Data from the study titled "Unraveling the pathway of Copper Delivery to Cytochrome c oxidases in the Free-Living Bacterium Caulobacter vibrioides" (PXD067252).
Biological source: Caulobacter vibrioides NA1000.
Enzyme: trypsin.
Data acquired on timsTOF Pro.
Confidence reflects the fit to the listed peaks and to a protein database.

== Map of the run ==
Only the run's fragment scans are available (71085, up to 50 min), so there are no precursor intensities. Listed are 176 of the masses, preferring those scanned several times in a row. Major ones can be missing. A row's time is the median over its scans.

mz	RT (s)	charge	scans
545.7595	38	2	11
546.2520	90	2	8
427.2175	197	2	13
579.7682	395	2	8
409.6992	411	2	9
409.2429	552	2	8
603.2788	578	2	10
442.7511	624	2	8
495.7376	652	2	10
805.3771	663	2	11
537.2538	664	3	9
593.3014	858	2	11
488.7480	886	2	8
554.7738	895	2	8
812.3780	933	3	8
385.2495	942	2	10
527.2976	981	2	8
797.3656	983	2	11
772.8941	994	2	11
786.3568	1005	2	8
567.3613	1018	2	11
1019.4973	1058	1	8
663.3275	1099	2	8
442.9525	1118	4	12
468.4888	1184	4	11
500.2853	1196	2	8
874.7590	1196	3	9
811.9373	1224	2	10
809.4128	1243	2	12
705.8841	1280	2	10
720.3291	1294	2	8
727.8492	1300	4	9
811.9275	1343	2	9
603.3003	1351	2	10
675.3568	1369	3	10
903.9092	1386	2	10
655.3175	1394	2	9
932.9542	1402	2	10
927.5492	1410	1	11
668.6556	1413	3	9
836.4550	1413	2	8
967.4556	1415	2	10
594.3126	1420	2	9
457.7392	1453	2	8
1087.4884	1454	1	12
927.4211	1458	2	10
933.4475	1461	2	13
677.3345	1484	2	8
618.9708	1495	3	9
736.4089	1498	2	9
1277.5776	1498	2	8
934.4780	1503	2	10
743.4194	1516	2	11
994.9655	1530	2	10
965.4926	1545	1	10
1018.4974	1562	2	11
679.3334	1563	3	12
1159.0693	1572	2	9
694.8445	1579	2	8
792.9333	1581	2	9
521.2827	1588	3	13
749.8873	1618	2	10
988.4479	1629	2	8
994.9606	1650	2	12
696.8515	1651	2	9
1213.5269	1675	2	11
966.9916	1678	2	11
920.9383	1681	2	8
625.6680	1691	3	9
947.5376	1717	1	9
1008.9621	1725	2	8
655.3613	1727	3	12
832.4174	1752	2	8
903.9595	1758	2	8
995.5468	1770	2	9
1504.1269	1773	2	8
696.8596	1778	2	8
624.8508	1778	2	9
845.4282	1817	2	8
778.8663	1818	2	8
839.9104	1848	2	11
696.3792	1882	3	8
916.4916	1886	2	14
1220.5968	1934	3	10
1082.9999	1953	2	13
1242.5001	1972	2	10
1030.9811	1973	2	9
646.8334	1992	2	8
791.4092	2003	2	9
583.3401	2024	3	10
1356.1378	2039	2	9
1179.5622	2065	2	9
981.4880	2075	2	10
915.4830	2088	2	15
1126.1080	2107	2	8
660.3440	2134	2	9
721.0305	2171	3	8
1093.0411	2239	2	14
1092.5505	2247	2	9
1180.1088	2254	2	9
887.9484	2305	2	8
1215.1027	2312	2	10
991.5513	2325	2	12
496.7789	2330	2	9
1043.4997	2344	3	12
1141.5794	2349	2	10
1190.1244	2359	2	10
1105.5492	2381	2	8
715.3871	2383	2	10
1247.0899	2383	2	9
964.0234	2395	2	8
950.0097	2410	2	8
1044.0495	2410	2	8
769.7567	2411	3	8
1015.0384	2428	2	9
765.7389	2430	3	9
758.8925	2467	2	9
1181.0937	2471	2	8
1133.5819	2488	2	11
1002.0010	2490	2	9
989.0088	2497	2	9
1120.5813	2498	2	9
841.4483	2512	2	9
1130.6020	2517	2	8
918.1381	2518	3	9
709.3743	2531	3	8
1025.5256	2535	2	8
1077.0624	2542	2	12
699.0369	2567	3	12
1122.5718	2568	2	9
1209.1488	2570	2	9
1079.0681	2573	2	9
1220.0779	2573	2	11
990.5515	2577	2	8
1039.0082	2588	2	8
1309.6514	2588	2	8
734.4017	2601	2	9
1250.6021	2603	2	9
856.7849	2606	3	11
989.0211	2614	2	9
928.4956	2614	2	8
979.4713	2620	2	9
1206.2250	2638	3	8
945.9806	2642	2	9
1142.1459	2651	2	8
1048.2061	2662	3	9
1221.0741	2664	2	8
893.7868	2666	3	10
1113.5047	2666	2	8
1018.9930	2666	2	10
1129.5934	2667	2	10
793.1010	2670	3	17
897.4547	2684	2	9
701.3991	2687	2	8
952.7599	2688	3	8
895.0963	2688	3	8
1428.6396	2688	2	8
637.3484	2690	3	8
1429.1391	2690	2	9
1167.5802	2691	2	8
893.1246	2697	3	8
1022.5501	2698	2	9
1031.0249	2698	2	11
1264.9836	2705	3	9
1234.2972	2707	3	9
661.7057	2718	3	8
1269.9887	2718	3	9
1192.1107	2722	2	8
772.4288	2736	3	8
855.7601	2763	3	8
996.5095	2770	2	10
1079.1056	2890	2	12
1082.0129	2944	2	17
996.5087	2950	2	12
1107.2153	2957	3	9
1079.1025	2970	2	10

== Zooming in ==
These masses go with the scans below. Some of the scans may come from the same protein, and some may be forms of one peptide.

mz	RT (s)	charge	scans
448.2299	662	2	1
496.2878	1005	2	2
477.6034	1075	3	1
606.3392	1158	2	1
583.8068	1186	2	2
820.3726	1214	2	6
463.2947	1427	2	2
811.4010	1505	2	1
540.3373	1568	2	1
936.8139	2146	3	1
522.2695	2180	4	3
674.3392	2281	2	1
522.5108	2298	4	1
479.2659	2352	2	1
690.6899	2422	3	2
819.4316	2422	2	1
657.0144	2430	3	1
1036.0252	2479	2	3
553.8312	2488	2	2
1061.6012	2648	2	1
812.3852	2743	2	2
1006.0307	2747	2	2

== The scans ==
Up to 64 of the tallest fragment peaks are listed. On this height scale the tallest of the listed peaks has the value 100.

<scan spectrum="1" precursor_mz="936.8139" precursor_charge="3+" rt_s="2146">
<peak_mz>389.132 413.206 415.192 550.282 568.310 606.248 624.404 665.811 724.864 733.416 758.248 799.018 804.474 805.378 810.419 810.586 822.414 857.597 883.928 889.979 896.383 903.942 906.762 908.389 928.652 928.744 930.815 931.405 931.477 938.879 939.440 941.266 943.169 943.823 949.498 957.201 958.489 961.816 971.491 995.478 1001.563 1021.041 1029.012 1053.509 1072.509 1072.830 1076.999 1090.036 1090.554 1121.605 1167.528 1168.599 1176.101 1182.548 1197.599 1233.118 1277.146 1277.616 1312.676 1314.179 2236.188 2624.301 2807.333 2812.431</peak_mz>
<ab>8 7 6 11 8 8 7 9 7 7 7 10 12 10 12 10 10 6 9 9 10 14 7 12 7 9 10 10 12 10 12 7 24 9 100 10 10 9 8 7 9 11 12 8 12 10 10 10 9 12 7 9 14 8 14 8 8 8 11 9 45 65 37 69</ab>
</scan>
Suggested sequence: ALADSDPVNFHPLKNDATTAVSQAGLR
Est. probability: 90%
From: RNA-binding protein ProXp-ala (CCNA_00110, A0A0H3C2S2)
Peak assignments:
  889.979 y17 2+
  2236.188 y21
  1176.101 y22 2+
  1277.146 y24 2+
  2624.301 y25
  1312.676 y25 2+
  1167.528 b11
  810.419 b15 2+
  995.478 b19-H2O 2+
  930.815 precursor-H2O 3+
  389.132 int ADSD
  568.310 int PLKND

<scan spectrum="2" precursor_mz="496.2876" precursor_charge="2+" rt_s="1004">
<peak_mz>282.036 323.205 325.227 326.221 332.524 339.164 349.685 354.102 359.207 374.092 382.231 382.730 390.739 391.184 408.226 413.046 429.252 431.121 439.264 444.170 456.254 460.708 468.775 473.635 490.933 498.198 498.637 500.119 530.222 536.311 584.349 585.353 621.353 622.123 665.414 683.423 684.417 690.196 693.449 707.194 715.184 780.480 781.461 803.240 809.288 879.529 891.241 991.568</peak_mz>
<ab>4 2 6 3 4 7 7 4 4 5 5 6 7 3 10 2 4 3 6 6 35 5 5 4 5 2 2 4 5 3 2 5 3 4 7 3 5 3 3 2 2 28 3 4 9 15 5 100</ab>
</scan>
Suggested sequence: GGPPVKPPSR
Est. probability: 99%
From: histidine kinase (CCNA_01755, A0A0H3CA83)
Peak assignments:
  359.207 y3
  456.254 y4
  584.349 y5
  683.423 y6
  780.480 y7
  390.739 y7 2+
  439.264 y8 2+
  408.226 b5
  536.311 b6
  665.414 y6-H2O
  382.231 y7-NH3 2+
  991.568 precursor
  323.205 int KPP

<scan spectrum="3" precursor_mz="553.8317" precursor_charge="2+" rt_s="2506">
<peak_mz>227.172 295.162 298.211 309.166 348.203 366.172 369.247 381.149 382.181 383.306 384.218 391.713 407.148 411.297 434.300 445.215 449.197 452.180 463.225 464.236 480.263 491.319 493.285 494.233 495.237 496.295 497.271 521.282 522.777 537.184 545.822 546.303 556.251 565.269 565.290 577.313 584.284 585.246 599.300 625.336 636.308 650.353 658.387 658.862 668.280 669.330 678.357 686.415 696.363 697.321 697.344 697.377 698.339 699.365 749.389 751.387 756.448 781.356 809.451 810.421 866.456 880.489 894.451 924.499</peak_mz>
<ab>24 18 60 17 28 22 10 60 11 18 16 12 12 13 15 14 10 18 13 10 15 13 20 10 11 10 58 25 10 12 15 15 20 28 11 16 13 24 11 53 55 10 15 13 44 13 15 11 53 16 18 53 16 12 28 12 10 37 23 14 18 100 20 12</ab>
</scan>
Suggested sequence: LLALAGAHDLL
Est. probability: 99%
From: histidine kinase (CCNA_01755, A0A0H3CA83)
Peak assignments:
  497.271 y4
  625.336 y6
  696.363 y7
  809.451 y8
  880.489 y9
  227.172 b2
  298.211 b3
  411.297 b4
  678.357 y7-H2O
  369.247 int LALA
  381.149 int GAHD

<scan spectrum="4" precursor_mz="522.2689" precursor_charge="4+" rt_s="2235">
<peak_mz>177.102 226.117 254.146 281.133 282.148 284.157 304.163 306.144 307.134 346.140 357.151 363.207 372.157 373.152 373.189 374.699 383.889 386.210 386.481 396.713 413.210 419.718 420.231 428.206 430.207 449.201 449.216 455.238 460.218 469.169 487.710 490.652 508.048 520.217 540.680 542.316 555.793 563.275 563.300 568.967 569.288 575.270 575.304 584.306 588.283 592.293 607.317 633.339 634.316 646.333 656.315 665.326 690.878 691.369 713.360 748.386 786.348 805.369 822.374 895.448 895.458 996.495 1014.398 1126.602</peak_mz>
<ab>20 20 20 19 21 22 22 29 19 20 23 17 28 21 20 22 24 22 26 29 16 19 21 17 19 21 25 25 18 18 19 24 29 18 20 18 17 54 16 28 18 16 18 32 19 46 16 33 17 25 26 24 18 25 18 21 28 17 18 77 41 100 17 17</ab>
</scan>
Suggested sequence: STIM(+15.99)PQFVGLTFGVHNGHK
Est. probability: 90%
From: Small ribosomal subunit protein uS19 (rpsS, B8H4D8)
Peak assignments:
  455.238 y4
  592.293 y5
  691.369 y6
  748.386 y7
  374.699 y7 2+
  895.458 y8
  996.495 y9
  633.339 y12 2+
  449.201 b4
  575.270 y5-NH3
  575.304 y11-NH3 2+
  284.157 b3-H2O
  656.315 b6-H2O
  304.163 int FVG
  306.144 int TFG
  373.152 int M(+15.99)PQ
  373.189 int PQF

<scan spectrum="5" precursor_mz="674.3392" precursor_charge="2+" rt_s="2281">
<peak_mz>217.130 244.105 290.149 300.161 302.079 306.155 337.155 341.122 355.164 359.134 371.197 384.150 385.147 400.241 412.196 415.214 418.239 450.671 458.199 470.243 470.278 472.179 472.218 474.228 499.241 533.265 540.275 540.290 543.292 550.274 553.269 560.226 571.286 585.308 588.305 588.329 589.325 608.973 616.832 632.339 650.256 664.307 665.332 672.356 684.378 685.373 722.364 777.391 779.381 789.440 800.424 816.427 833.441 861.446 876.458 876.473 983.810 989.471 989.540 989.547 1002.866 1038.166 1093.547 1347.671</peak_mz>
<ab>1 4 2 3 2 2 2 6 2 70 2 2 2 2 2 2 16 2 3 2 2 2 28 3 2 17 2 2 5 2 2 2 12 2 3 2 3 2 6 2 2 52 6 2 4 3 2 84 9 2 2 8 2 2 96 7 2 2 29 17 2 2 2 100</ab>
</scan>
Suggested sequence: DGWIVLMDKDR
Est. probability: 99%
From: histidine kinase (CCNA_01755, A0A0H3CA83)
Peak assignments:
  290.149 y2
  418.239 y3
  533.265 y4
  664.307 y5
  777.391 y6
  876.458 y7
  989.547 y8
  616.832 y10 2+
  359.134 b3
  472.218 b4
  571.286 b5
  684.378 b6
  341.122 b3-H2O
  553.269 b5-H2O
  543.292 a5
  665.332 precursor-H2O 2+
  1347.671 precursor

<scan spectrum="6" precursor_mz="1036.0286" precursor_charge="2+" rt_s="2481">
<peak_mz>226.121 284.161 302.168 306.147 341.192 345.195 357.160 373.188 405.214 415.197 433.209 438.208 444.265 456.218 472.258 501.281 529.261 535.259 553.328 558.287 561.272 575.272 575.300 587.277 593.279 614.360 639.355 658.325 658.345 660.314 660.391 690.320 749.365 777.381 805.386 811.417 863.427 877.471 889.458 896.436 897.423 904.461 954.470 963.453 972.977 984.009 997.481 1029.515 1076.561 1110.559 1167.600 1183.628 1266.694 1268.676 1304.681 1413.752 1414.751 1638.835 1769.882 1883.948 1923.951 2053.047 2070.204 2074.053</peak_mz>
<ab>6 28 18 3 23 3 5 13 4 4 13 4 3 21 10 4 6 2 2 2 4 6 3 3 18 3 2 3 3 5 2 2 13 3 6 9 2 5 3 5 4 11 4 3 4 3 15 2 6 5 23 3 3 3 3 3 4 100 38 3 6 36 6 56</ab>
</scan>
Suggested sequence: STIMPQFVGLTFGVHN(+0.98)GHK
Est. probability: 98%
From: Small ribosomal subunit protein uS19 (rpsS, B8H4D8)
Peak assignments:
  341.192 y3
  456.218 y4
  593.279 y5
  749.365 y7
  896.436 y8
  997.481 y9
  1110.559 y10
  1167.600 y11
  1638.835 y15
  1769.882 y16
  302.168 b3
  433.209 b4
  658.325 b6
  805.386 b7
  904.461 b8
  438.208 y4-H2O
  575.300 y11-H2O 2+
  811.417 y15-NH3 2+
  984.009 y18-NH3 2+
  284.161 b3-H2O
  415.197 b4-H2O
  1304.681 b12-H2O
  954.470 b18-NH3 2+
  405.214 a4
  306.147 int TFG
  357.160 int MPQ
  373.188 int PQF
  472.258 int PQFV

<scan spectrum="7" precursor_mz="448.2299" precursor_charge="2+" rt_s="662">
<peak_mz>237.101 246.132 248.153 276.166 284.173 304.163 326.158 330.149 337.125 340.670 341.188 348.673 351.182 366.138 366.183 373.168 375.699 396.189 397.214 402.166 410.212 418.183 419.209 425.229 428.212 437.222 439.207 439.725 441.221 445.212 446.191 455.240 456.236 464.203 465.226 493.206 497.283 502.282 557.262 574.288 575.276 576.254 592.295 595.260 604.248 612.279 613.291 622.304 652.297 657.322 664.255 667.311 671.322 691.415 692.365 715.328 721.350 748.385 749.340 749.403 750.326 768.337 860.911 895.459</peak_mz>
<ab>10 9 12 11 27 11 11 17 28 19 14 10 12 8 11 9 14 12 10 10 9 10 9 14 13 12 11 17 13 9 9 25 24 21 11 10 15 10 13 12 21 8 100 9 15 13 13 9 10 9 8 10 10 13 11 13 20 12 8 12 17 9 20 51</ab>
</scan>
Compared with scan 4, this peptide measures about 1190.60 Da lighter. Recurring here: that scan's y4, y5 and y7.
Suggested sequence: FGVHNGHK
Est. probability: 98%
From: Small ribosomal subunit protein uS19 (rpsS, B8H4D8)
Peak assignments:
  284.173 y2
  341.188 y3
  455.240 y4
  592.295 y5
  748.385 y7
  304.163 b3
  441.221 b4
  612.279 b6
  749.340 b7
  437.222 y4-H2O
  575.276 y5-NH3
  366.183 y7-NH3 2+
  595.260 b6-NH3
  276.166 a3
  721.350 a7
  439.725 precursor-NH3 2+

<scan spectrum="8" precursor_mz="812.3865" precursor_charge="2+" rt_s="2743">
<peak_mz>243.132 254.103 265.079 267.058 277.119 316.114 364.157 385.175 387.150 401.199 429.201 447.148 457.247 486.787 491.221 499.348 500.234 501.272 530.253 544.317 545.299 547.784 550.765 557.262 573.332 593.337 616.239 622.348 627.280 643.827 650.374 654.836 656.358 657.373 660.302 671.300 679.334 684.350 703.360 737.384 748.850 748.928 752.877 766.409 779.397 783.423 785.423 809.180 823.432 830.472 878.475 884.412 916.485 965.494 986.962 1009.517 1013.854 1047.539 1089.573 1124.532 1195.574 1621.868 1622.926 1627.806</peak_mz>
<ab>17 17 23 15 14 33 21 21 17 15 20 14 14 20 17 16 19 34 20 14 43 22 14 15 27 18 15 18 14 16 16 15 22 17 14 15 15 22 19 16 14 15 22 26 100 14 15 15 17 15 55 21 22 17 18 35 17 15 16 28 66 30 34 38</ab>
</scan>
Suggested sequence: GEEIADMVSFLAGER
Est. probability: 99%
From: Acetoacetyl-CoA reductase (CCNA_00545, A0A0H3C629)
Peak assignments:
  545.299 y5
  779.397 y7
  878.475 y8
  1009.517 y9
  1124.532 y10
  1195.574 y11
  654.836 y12 2+
  316.114 b3
  429.201 b4
  500.234 b5

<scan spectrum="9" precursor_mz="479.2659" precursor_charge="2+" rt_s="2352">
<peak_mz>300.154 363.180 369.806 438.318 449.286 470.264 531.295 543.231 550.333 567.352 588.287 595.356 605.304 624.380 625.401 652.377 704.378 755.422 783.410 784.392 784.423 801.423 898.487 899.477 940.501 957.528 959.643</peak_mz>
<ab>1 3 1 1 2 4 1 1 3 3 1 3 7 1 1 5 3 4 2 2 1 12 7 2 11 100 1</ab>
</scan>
Suggested sequence: RPVIEGMR
Est. probability: 99%
From: Acetoacetyl-CoA reductase (CCNA_00545, A0A0H3C629)
Peak assignments:
  363.180 y3
  605.304 y5
  704.378 y6
  801.423 y7
  595.356 b5
  652.377 b6
  783.410 b7
  588.287 y5-NH3
  784.392 y7-NH3
  449.286 b4-NH3
  624.380 a6
  755.422 a7
  470.264 precursor-H2O 2+
  957.528 precursor
  300.154 int IEG

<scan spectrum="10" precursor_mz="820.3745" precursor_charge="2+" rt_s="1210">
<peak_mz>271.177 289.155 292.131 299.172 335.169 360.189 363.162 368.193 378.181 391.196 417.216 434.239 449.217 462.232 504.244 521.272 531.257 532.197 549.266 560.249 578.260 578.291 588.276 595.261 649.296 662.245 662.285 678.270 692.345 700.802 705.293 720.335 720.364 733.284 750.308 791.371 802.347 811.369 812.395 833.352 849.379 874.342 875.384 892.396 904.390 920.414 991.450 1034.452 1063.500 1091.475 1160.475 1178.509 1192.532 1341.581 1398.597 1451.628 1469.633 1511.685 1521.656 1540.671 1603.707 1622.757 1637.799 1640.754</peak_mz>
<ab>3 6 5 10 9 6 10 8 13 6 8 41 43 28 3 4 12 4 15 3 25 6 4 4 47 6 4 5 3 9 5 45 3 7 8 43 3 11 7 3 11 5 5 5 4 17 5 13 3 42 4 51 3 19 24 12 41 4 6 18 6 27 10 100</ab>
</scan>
Suggested sequence: VAAGYSGNEAAAEAC(+57.02)AK
Est. probability: 99%
From: Acetoacetyl-CoA reductase (CCNA_00545, A0A0H3C629)
Peak assignments:
  378.181 y3
  449.217 y4
  578.260 y5
  649.296 y6
  791.371 y8
  1034.452 y10
  1091.475 y11
  1178.509 y12
  1341.581 y13
  1398.597 y14
  1469.633 y15
  1540.671 y16
  299.172 b4
  462.232 b5
  549.266 b6
  720.335 b8
  849.379 b9
  920.414 b10
  991.450 b11
  560.249 y5-H2O
  662.285 y13-H2O 2+
  1451.628 y15-H2O
  531.257 b6-H2O
  588.276 b7-H2O
  271.177 a4
  434.239 a5
  521.272 a6
  811.369 precursor-H2O 2+
  292.131 int AGY

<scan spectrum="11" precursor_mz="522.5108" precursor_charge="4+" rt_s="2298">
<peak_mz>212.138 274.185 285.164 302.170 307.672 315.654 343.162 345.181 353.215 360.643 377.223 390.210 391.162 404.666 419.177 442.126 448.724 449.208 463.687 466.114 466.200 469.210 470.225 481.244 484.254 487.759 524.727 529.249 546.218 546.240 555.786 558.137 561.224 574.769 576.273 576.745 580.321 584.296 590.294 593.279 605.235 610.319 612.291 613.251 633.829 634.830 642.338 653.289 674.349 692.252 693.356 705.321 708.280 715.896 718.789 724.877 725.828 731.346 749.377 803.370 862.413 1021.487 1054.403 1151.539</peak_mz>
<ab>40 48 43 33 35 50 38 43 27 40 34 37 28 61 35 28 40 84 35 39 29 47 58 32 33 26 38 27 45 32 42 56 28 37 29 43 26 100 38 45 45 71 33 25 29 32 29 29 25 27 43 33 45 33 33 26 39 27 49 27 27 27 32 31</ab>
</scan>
Against scan 6, this peptide measures about 15.97 Da heavier. The peaks in common include scan 6's b3, y5 and y7.
Suggested sequence: STIM(+15.99)PQFVGLTFGVHN(+0.98)GHK
Est. probability: 75%
From: Small ribosomal subunit protein uS19 (rpsS, B8H4D8), if the peptide is right
Peak assignments:
  593.279 y5
  749.377 y7
  448.724 y8 2+
  555.786 y10 2+
  584.296 y11 2+
  633.829 y12 2+
  302.170 b3
  449.208 b4
  610.319 b6-CH4SO
  803.370 b7-H2O

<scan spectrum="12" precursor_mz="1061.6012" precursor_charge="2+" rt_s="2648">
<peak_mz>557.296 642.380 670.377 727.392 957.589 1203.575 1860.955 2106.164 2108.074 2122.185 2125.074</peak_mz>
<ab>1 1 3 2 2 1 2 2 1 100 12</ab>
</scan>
Suggested sequence: KVEAELGPIDILVNNAGITR
Est. probability: 60%
From: Acetoacetyl-CoA reductase (CCNA_00545, A0A0H3C629), if the peptide is right
Peak assignments:
  557.296 b5
  670.377 b6
  727.392 b7
  642.380 a6
  2122.185 precursor

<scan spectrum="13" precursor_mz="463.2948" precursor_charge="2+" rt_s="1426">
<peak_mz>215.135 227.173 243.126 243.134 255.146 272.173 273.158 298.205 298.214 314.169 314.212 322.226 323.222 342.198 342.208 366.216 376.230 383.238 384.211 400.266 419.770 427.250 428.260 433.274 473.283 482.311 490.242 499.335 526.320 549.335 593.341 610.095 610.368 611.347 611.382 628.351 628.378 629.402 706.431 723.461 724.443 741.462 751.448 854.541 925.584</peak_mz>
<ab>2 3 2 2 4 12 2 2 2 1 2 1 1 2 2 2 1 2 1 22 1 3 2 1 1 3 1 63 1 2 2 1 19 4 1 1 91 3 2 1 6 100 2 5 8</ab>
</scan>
Suggested sequence: ALLEVKPR
Est. probability: 99%
From: UPF0324 membrane protein CC_0425 (CC_0425, Q9AB09)
Peak assignments:
  272.173 y2
  400.266 y3
  499.335 y4
  628.378 y5
  741.462 y6
  854.541 y7
  298.214 b3
  427.250 b4
  526.320 b5
  255.146 y2-NH3
  383.238 y3-NH3
  482.311 y4-NH3
  610.368 y5-H2O
  611.347 y5-NH3
  723.461 y6-H2O
  724.443 y6-NH3
  925.584 precursor
  227.173 int LL
  243.134 int LE

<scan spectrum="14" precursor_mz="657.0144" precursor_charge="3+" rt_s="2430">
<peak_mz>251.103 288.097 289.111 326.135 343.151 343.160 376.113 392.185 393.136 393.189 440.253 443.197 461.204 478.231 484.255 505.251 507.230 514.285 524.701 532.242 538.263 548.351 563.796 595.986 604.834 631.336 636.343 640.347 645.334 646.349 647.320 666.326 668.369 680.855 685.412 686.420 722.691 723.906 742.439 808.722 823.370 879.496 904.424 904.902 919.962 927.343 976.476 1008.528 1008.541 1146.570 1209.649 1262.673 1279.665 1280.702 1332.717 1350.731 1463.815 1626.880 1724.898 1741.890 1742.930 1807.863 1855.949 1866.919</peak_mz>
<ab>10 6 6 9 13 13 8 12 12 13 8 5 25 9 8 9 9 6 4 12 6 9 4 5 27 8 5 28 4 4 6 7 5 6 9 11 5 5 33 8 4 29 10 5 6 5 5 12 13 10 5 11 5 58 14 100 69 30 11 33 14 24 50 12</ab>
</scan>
Suggested sequence: LNDYLAASLEHGHFLLR
Est. probability: 99%
From: histidine kinase (CCNA_00665, A0A0H3C5B0)
Peak assignments:
  548.351 y4
  685.412 y5
  742.439 y6
  879.496 y7
  440.253 y7 2+
  1008.541 y8
  604.834 y10 2+
  640.347 y11 2+
  1350.731 y12
  1463.815 y13
  1626.880 y14
  1741.890 y15
  1855.949 y16
  343.160 b3
  1262.673 y11-NH3
  631.336 y11-H2O 2+
  1332.717 y12-H2O
  723.906 y13-NH3 2+
  1724.898 y15-NH3
  919.962 y16-NH3 2+
  326.135 b3-NH3
  392.185 int DYL

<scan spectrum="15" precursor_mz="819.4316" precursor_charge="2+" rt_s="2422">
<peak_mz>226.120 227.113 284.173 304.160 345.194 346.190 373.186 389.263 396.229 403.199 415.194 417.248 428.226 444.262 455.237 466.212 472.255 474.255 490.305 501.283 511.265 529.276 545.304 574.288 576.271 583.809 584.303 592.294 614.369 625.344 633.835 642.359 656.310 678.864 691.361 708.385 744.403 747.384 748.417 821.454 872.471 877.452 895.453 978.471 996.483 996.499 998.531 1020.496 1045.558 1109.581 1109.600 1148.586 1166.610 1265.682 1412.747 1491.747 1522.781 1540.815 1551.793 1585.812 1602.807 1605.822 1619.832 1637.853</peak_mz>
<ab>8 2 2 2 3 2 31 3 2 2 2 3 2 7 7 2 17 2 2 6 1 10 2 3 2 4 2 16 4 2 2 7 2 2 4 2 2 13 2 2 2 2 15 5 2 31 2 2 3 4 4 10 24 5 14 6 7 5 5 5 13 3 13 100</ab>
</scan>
Against scan 7, the neutral mass is about 742.40 Da heavier. Shared peaks include that scan's y2, y4 and y5. Moved by the same mass: scan 7's b7 to 1491.747 (b14 here).
Suggested sequence: PQFVGLTFGVHNGHK
Est. probability: 99%
From: Small ribosomal subunit protein uS19 (rpsS, B8H4D8)
Peak assignments:
  284.173 y2
  455.237 y4
  592.294 y5
  691.361 y6
  895.453 y8
  996.499 y9
  1109.581 y10
  1166.610 y11
  583.809 y11 2+
  1265.682 y12
  1412.747 y13
  1540.815 y14
  226.120 b2
  373.186 b3
  472.255 b4
  529.276 b5
  642.359 b6
  1491.747 b14
  1148.586 y11-H2O
  1522.781 y14-H2O
  511.265 b5-H2O
  625.344 b6-NH3
  872.471 b8-H2O
  345.194 a3
  444.262 a4
  501.283 a5
  614.369 a6
  1637.853 precursor
  417.248 int FVGL

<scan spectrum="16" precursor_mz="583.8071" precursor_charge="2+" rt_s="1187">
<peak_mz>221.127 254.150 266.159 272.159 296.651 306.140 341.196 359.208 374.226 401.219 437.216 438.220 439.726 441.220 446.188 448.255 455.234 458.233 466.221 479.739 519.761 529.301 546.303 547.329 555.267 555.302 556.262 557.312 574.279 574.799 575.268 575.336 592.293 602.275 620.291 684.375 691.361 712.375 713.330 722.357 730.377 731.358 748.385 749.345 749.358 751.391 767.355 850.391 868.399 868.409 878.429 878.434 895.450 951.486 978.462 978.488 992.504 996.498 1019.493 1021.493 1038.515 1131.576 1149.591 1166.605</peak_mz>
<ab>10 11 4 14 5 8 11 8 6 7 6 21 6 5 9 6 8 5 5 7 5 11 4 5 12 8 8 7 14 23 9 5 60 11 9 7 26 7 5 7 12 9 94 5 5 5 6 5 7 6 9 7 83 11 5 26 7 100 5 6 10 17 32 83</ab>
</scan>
Compared with scan 7, this peptide measures about 271.15 Da heavier. Shared peaks include that scan's y3, y4, y5 and y7. Moved by the same mass: scan 7's b4 to 712.375 (b7 here).
Suggested sequence: GLTFGVHNGHK
Est. probability: 99%
From: Small ribosomal subunit protein uS19 (rpsS, B8H4D8)
Peak assignments:
  341.196 y3
  455.234 y4
  592.293 y5
  296.651 y5 2+
  691.361 y6
  748.385 y7
  895.450 y8
  996.498 y9
  555.302 y10 2+
  272.159 b3
  712.375 b7
  266.159 y2-H2O
  575.268 y5-NH3
  731.358 y7-NH3
  878.429 y8-NH3
  978.488 y9-H2O
  254.150 b3-H2O
  401.219 b4-H2O
  458.233 b5-H2O
  557.312 b6-H2O
  574.799 precursor-H2O 2+
  1166.605 precursor
  441.220 int FGVH
  446.188 int HNGH

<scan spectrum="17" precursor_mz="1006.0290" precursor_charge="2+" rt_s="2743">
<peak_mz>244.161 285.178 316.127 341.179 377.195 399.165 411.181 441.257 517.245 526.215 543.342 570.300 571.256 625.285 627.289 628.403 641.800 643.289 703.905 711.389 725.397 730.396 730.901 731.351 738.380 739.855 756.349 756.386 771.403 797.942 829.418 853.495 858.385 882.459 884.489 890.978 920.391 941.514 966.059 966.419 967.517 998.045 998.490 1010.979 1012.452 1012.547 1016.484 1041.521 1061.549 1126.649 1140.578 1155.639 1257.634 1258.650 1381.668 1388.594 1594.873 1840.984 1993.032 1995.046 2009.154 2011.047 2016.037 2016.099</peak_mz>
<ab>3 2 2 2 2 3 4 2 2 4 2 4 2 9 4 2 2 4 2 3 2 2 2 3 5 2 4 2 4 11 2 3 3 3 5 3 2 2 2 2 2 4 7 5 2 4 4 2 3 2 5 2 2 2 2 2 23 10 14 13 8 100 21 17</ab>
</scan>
Suggested sequence: ETWPGSVVGTLLTATVDHK
Est. probability: 90%
From: 23S rRNA methyltransferase (CCNA_01245, A0A0H3C6W2)
Peak assignments:
  771.403 y7
  884.489 y8
  1155.639 y11
  1594.873 y16
  797.942 y16 2+
  890.978 y17 2+
  941.514 y18 2+
  571.256 b5
  882.459 y17-NH3 2+
  399.165 b3-H2O
  2011.047 precursor

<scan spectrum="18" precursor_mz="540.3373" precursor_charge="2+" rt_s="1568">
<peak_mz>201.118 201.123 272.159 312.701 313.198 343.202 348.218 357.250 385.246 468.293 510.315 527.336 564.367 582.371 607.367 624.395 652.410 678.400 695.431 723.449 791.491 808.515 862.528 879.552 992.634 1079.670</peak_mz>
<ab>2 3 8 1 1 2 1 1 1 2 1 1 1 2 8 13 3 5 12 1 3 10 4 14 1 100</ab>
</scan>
Suggested sequence: SLAIAPVRPR
Est. probability: 99%
From: histidine kinase (CCNA_00665, A0A0H3C5B0)
Peak assignments:
  527.336 y4
  624.395 y5
  312.701 y5 2+
  695.431 y6
  348.218 y6 2+
  879.552 y8
  992.634 y9
  201.123 b2
  272.159 b3
  385.246 b4
  652.410 b7
  808.515 b8
  510.315 y4-NH3
  607.367 y5-NH3
  678.400 y6-NH3
  862.528 y8-NH3
  791.491 b8-NH3
  357.250 a4
  1079.670 precursor

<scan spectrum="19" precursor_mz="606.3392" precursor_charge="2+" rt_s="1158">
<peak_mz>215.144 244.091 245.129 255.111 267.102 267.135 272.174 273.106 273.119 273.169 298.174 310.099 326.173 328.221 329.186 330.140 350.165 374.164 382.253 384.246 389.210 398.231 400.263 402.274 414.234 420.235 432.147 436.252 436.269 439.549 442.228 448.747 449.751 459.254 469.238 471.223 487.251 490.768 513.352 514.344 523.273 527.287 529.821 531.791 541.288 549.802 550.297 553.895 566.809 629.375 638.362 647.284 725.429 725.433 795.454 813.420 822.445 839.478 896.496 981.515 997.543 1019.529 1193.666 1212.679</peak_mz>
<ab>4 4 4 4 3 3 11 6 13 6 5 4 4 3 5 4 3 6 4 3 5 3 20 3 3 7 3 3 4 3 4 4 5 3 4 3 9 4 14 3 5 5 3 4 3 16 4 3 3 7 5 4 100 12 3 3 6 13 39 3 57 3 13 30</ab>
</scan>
Suggested sequence: LTTGNPDLKPR
Est. probability: 99%
From: TonB-dependent receptor (CCNA_01869, A0A0H3C7M0)
Peak assignments:
  272.174 y2
  400.263 y3
  513.352 y4
  725.429 y6
  839.478 y7
  420.235 y7 2+
  896.496 y8
  448.747 y8 2+
  997.543 y9
  549.802 y10 2+
  487.251 b5
  822.445 y7-NH3
  490.768 y9-NH3 2+
  541.288 y10-NH3 2+
  298.174 b3-H2O
  469.238 b5-H2O
  459.254 a5
  255.111 int TGN-H2O
  273.119 int TGN
  326.173 int PDL
  374.164 int TTGN

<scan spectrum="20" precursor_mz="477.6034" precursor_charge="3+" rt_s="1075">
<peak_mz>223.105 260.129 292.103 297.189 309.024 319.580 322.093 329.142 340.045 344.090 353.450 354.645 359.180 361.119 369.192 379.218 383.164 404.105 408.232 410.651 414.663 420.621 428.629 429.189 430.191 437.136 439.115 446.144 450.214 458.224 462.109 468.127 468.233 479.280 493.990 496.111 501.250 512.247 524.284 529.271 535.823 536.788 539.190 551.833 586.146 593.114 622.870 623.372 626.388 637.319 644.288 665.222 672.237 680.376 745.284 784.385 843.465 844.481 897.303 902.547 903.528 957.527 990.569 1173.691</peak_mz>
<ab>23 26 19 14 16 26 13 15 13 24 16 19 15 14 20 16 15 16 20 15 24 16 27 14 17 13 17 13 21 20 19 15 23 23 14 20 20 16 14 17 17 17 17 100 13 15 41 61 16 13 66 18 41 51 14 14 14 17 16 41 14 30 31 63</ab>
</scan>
Suggested sequence: ADAALSSGRKDVIK
Est. probability: 90%
From: Small ribosomal subunit protein uS19 (rpsS, B8H4D8)
Peak assignments:
  902.547 y8
  551.833 y10 2+
  1173.691 y11
  622.870 y12 2+
  680.376 y13 2+
  329.142 b4
  529.271 b6
  957.527 b10
  623.372 y12 2+ iso1

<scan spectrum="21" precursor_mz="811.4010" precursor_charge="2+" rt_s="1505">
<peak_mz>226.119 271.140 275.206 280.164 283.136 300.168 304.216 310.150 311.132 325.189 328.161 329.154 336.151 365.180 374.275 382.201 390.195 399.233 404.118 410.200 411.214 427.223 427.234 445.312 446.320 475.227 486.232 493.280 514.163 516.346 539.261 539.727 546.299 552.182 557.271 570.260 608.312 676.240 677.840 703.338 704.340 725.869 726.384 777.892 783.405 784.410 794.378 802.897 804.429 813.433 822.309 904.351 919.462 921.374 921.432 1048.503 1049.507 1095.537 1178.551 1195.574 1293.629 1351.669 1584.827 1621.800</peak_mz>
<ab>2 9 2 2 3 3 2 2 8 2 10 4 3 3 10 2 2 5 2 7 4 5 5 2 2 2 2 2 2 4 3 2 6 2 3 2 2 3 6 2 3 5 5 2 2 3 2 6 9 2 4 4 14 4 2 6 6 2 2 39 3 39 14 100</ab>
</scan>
Suggested sequence: GNVGVFEDC(+57.02)QAAVKK
Est. probability: 99%
From: Acetoacetyl-CoA reductase (CCNA_00545, A0A0H3C629)
Peak assignments:
  275.206 y2
  374.275 y3
  445.312 y4
  516.346 y5
  804.429 y7
  919.462 y8
  1048.503 y9
  1195.574 y10
  1351.669 y12
  725.869 y13 2+
  271.140 b3
  328.161 b4
  703.338 b7
  1178.551 y10-NH3
  310.150 b4-H2O
  311.132 b4-NH3
  410.200 b5-NH3
  557.271 b6-NH3
  802.897 precursor-NH3 2+
  1621.800 precursor
  1049.507 y9 iso1

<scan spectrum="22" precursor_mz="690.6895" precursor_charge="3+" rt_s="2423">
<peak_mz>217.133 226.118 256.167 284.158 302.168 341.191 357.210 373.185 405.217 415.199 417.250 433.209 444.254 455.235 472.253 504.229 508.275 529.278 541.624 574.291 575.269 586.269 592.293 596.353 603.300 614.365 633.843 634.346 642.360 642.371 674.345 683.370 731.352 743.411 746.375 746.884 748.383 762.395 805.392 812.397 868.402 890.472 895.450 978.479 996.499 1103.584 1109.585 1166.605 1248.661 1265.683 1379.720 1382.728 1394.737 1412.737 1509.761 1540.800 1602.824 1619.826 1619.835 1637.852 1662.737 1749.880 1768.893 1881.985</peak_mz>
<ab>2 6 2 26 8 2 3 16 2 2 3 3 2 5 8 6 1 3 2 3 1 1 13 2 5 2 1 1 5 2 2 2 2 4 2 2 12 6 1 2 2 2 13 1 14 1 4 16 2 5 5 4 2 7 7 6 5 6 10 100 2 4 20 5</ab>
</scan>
Relative to scan 6, this peptide measures about 1.00 Da lighter. Shared peaks include that scan's b3, b4, b7 and y3. Shifted by that mass: scan 6's y5 to 592.293, y7 to 748.383, y8 to 895.450, y9 to 996.499, y10 to 1109.585.
Suggested sequence: STIMPQFVGLTFGVHNGHK
Est. probability: 99%
From: Small ribosomal subunit protein uS19 (rpsS, B8H4D8)
Peak assignments:
  341.191 y3
  455.235 y4
  592.293 y5
  748.383 y7
  895.450 y8
  996.499 y9
  1109.585 y10
  1166.605 y11
  1265.683 y12
  1412.737 y13
  1540.800 y14
  1637.852 y15
  1768.893 y16
  1881.985 y17
  302.168 b3
  433.209 b4
  805.392 b7
  575.269 y5-NH3
  731.352 y7-NH3
  978.479 y9-H2O
  1394.737 y13-H2O
  762.395 y14-NH3 2+
  1619.835 y15-H2O
  284.158 b3-H2O
  415.199 b4-H2O
  405.217 a4
  226.118 int PQ
  373.185 int PQF
  417.250 int FVGL
  472.253 int PQFV
  504.229 int MPQF
  529.278 int PQFVG
  642.360 int PQFVGL

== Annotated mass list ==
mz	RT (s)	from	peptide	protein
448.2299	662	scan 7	FGVHNGHK	rpsS
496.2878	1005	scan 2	GGPPVKPPSR	histidine kinase (A0A0H3CA83)
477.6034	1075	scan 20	ADAALSSGRKDVIK	rpsS
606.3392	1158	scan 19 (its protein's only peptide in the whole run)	LTTGNPDLKPR	TonB-dependent receptor (A0A0H3C7M0) (rests on one peptide)
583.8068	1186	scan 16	GLTFGVHNGHK	rpsS
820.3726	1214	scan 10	VAAGYSGNEAAAEAC(+57.02)AK	Acetoacetyl-CoA reductase (A0A0H3C629)
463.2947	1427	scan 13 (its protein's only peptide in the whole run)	ALLEVKPR	CC_0425 (rests on one peptide)
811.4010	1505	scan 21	GNVGVFEDC(+57.02)QAAVKK	Acetoacetyl-CoA reductase (A0A0H3C629)
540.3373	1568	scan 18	SLAIAPVRPR	histidine kinase (A0A0H3C5B0)
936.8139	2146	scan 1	ALADSDPVNFHPLKNDATTAVSQAGLR	RNA-binding protein ProXp-ala (A0A0H3C2S2)
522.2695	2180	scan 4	STIM(+15.99)PQFVGLTFGVHNGHK	rpsS
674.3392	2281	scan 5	DGWIVLMDKDR	histidine kinase (A0A0H3CA83)
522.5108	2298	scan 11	STIM(+15.99)PQFVGLTFGVHN(+0.98)GHK (uncertain)	rpsS, if the peptide is right
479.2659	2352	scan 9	RPVIEGMR	Acetoacetyl-CoA reductase (A0A0H3C629)
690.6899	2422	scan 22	STIMPQFVGLTFGVHNGHK	rpsS
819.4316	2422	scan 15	PQFVGLTFGVHNGHK	rpsS
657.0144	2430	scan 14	LNDYLAASLEHGHFLLR	histidine kinase (A0A0H3C5B0)
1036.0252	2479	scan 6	STIMPQFVGLTFGVHN(+0.98)GHK	rpsS
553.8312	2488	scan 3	LLALAGAHDLL	histidine kinase (A0A0H3CA83)
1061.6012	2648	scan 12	KVEAELGPIDILVNNAGITR (uncertain)	Acetoacetyl-CoA reductase (A0A0H3C629), if the peptide is right
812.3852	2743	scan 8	GEEIADMVSFLAGER	Acetoacetyl-CoA reductase (A0A0H3C629)
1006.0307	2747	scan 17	ETWPGSVVGTLLTATVDHK	23S rRNA methyltransferase (A0A0H3C6W2)

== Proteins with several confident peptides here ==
- Scans 2, 3 and 5: 3 peptides of histidine kinase (CCNA_01755, A0A0H3CA83). These scans cover residues 102-112, 402-412 and 498-507 of its 550 residues.
- Scans 4, 6, 7, 15, 16, 20 and 22: 5 peptides of Small ribosomal subunit protein uS19 (rpsS, B8H4D8). These scans cover residues 19-32 and 38-56 of its 92 residues. Scan 11 may belong here too.
- Scans 8, 9, 10 and 21: 4 peptides of Acetoacetyl-CoA reductase (CCNA_00545, A0A0H3C629). These scans cover residues 29-45, 54-68, 115-122 and 208-222 of its 240 residues. Scan 12 may belong here too.
- Scans 14 and 18: 2 peptides of histidine kinase (CCNA_00665, A0A0H3C5B0). These scans cover residues 120-129 and 169-185 of its 381 residues.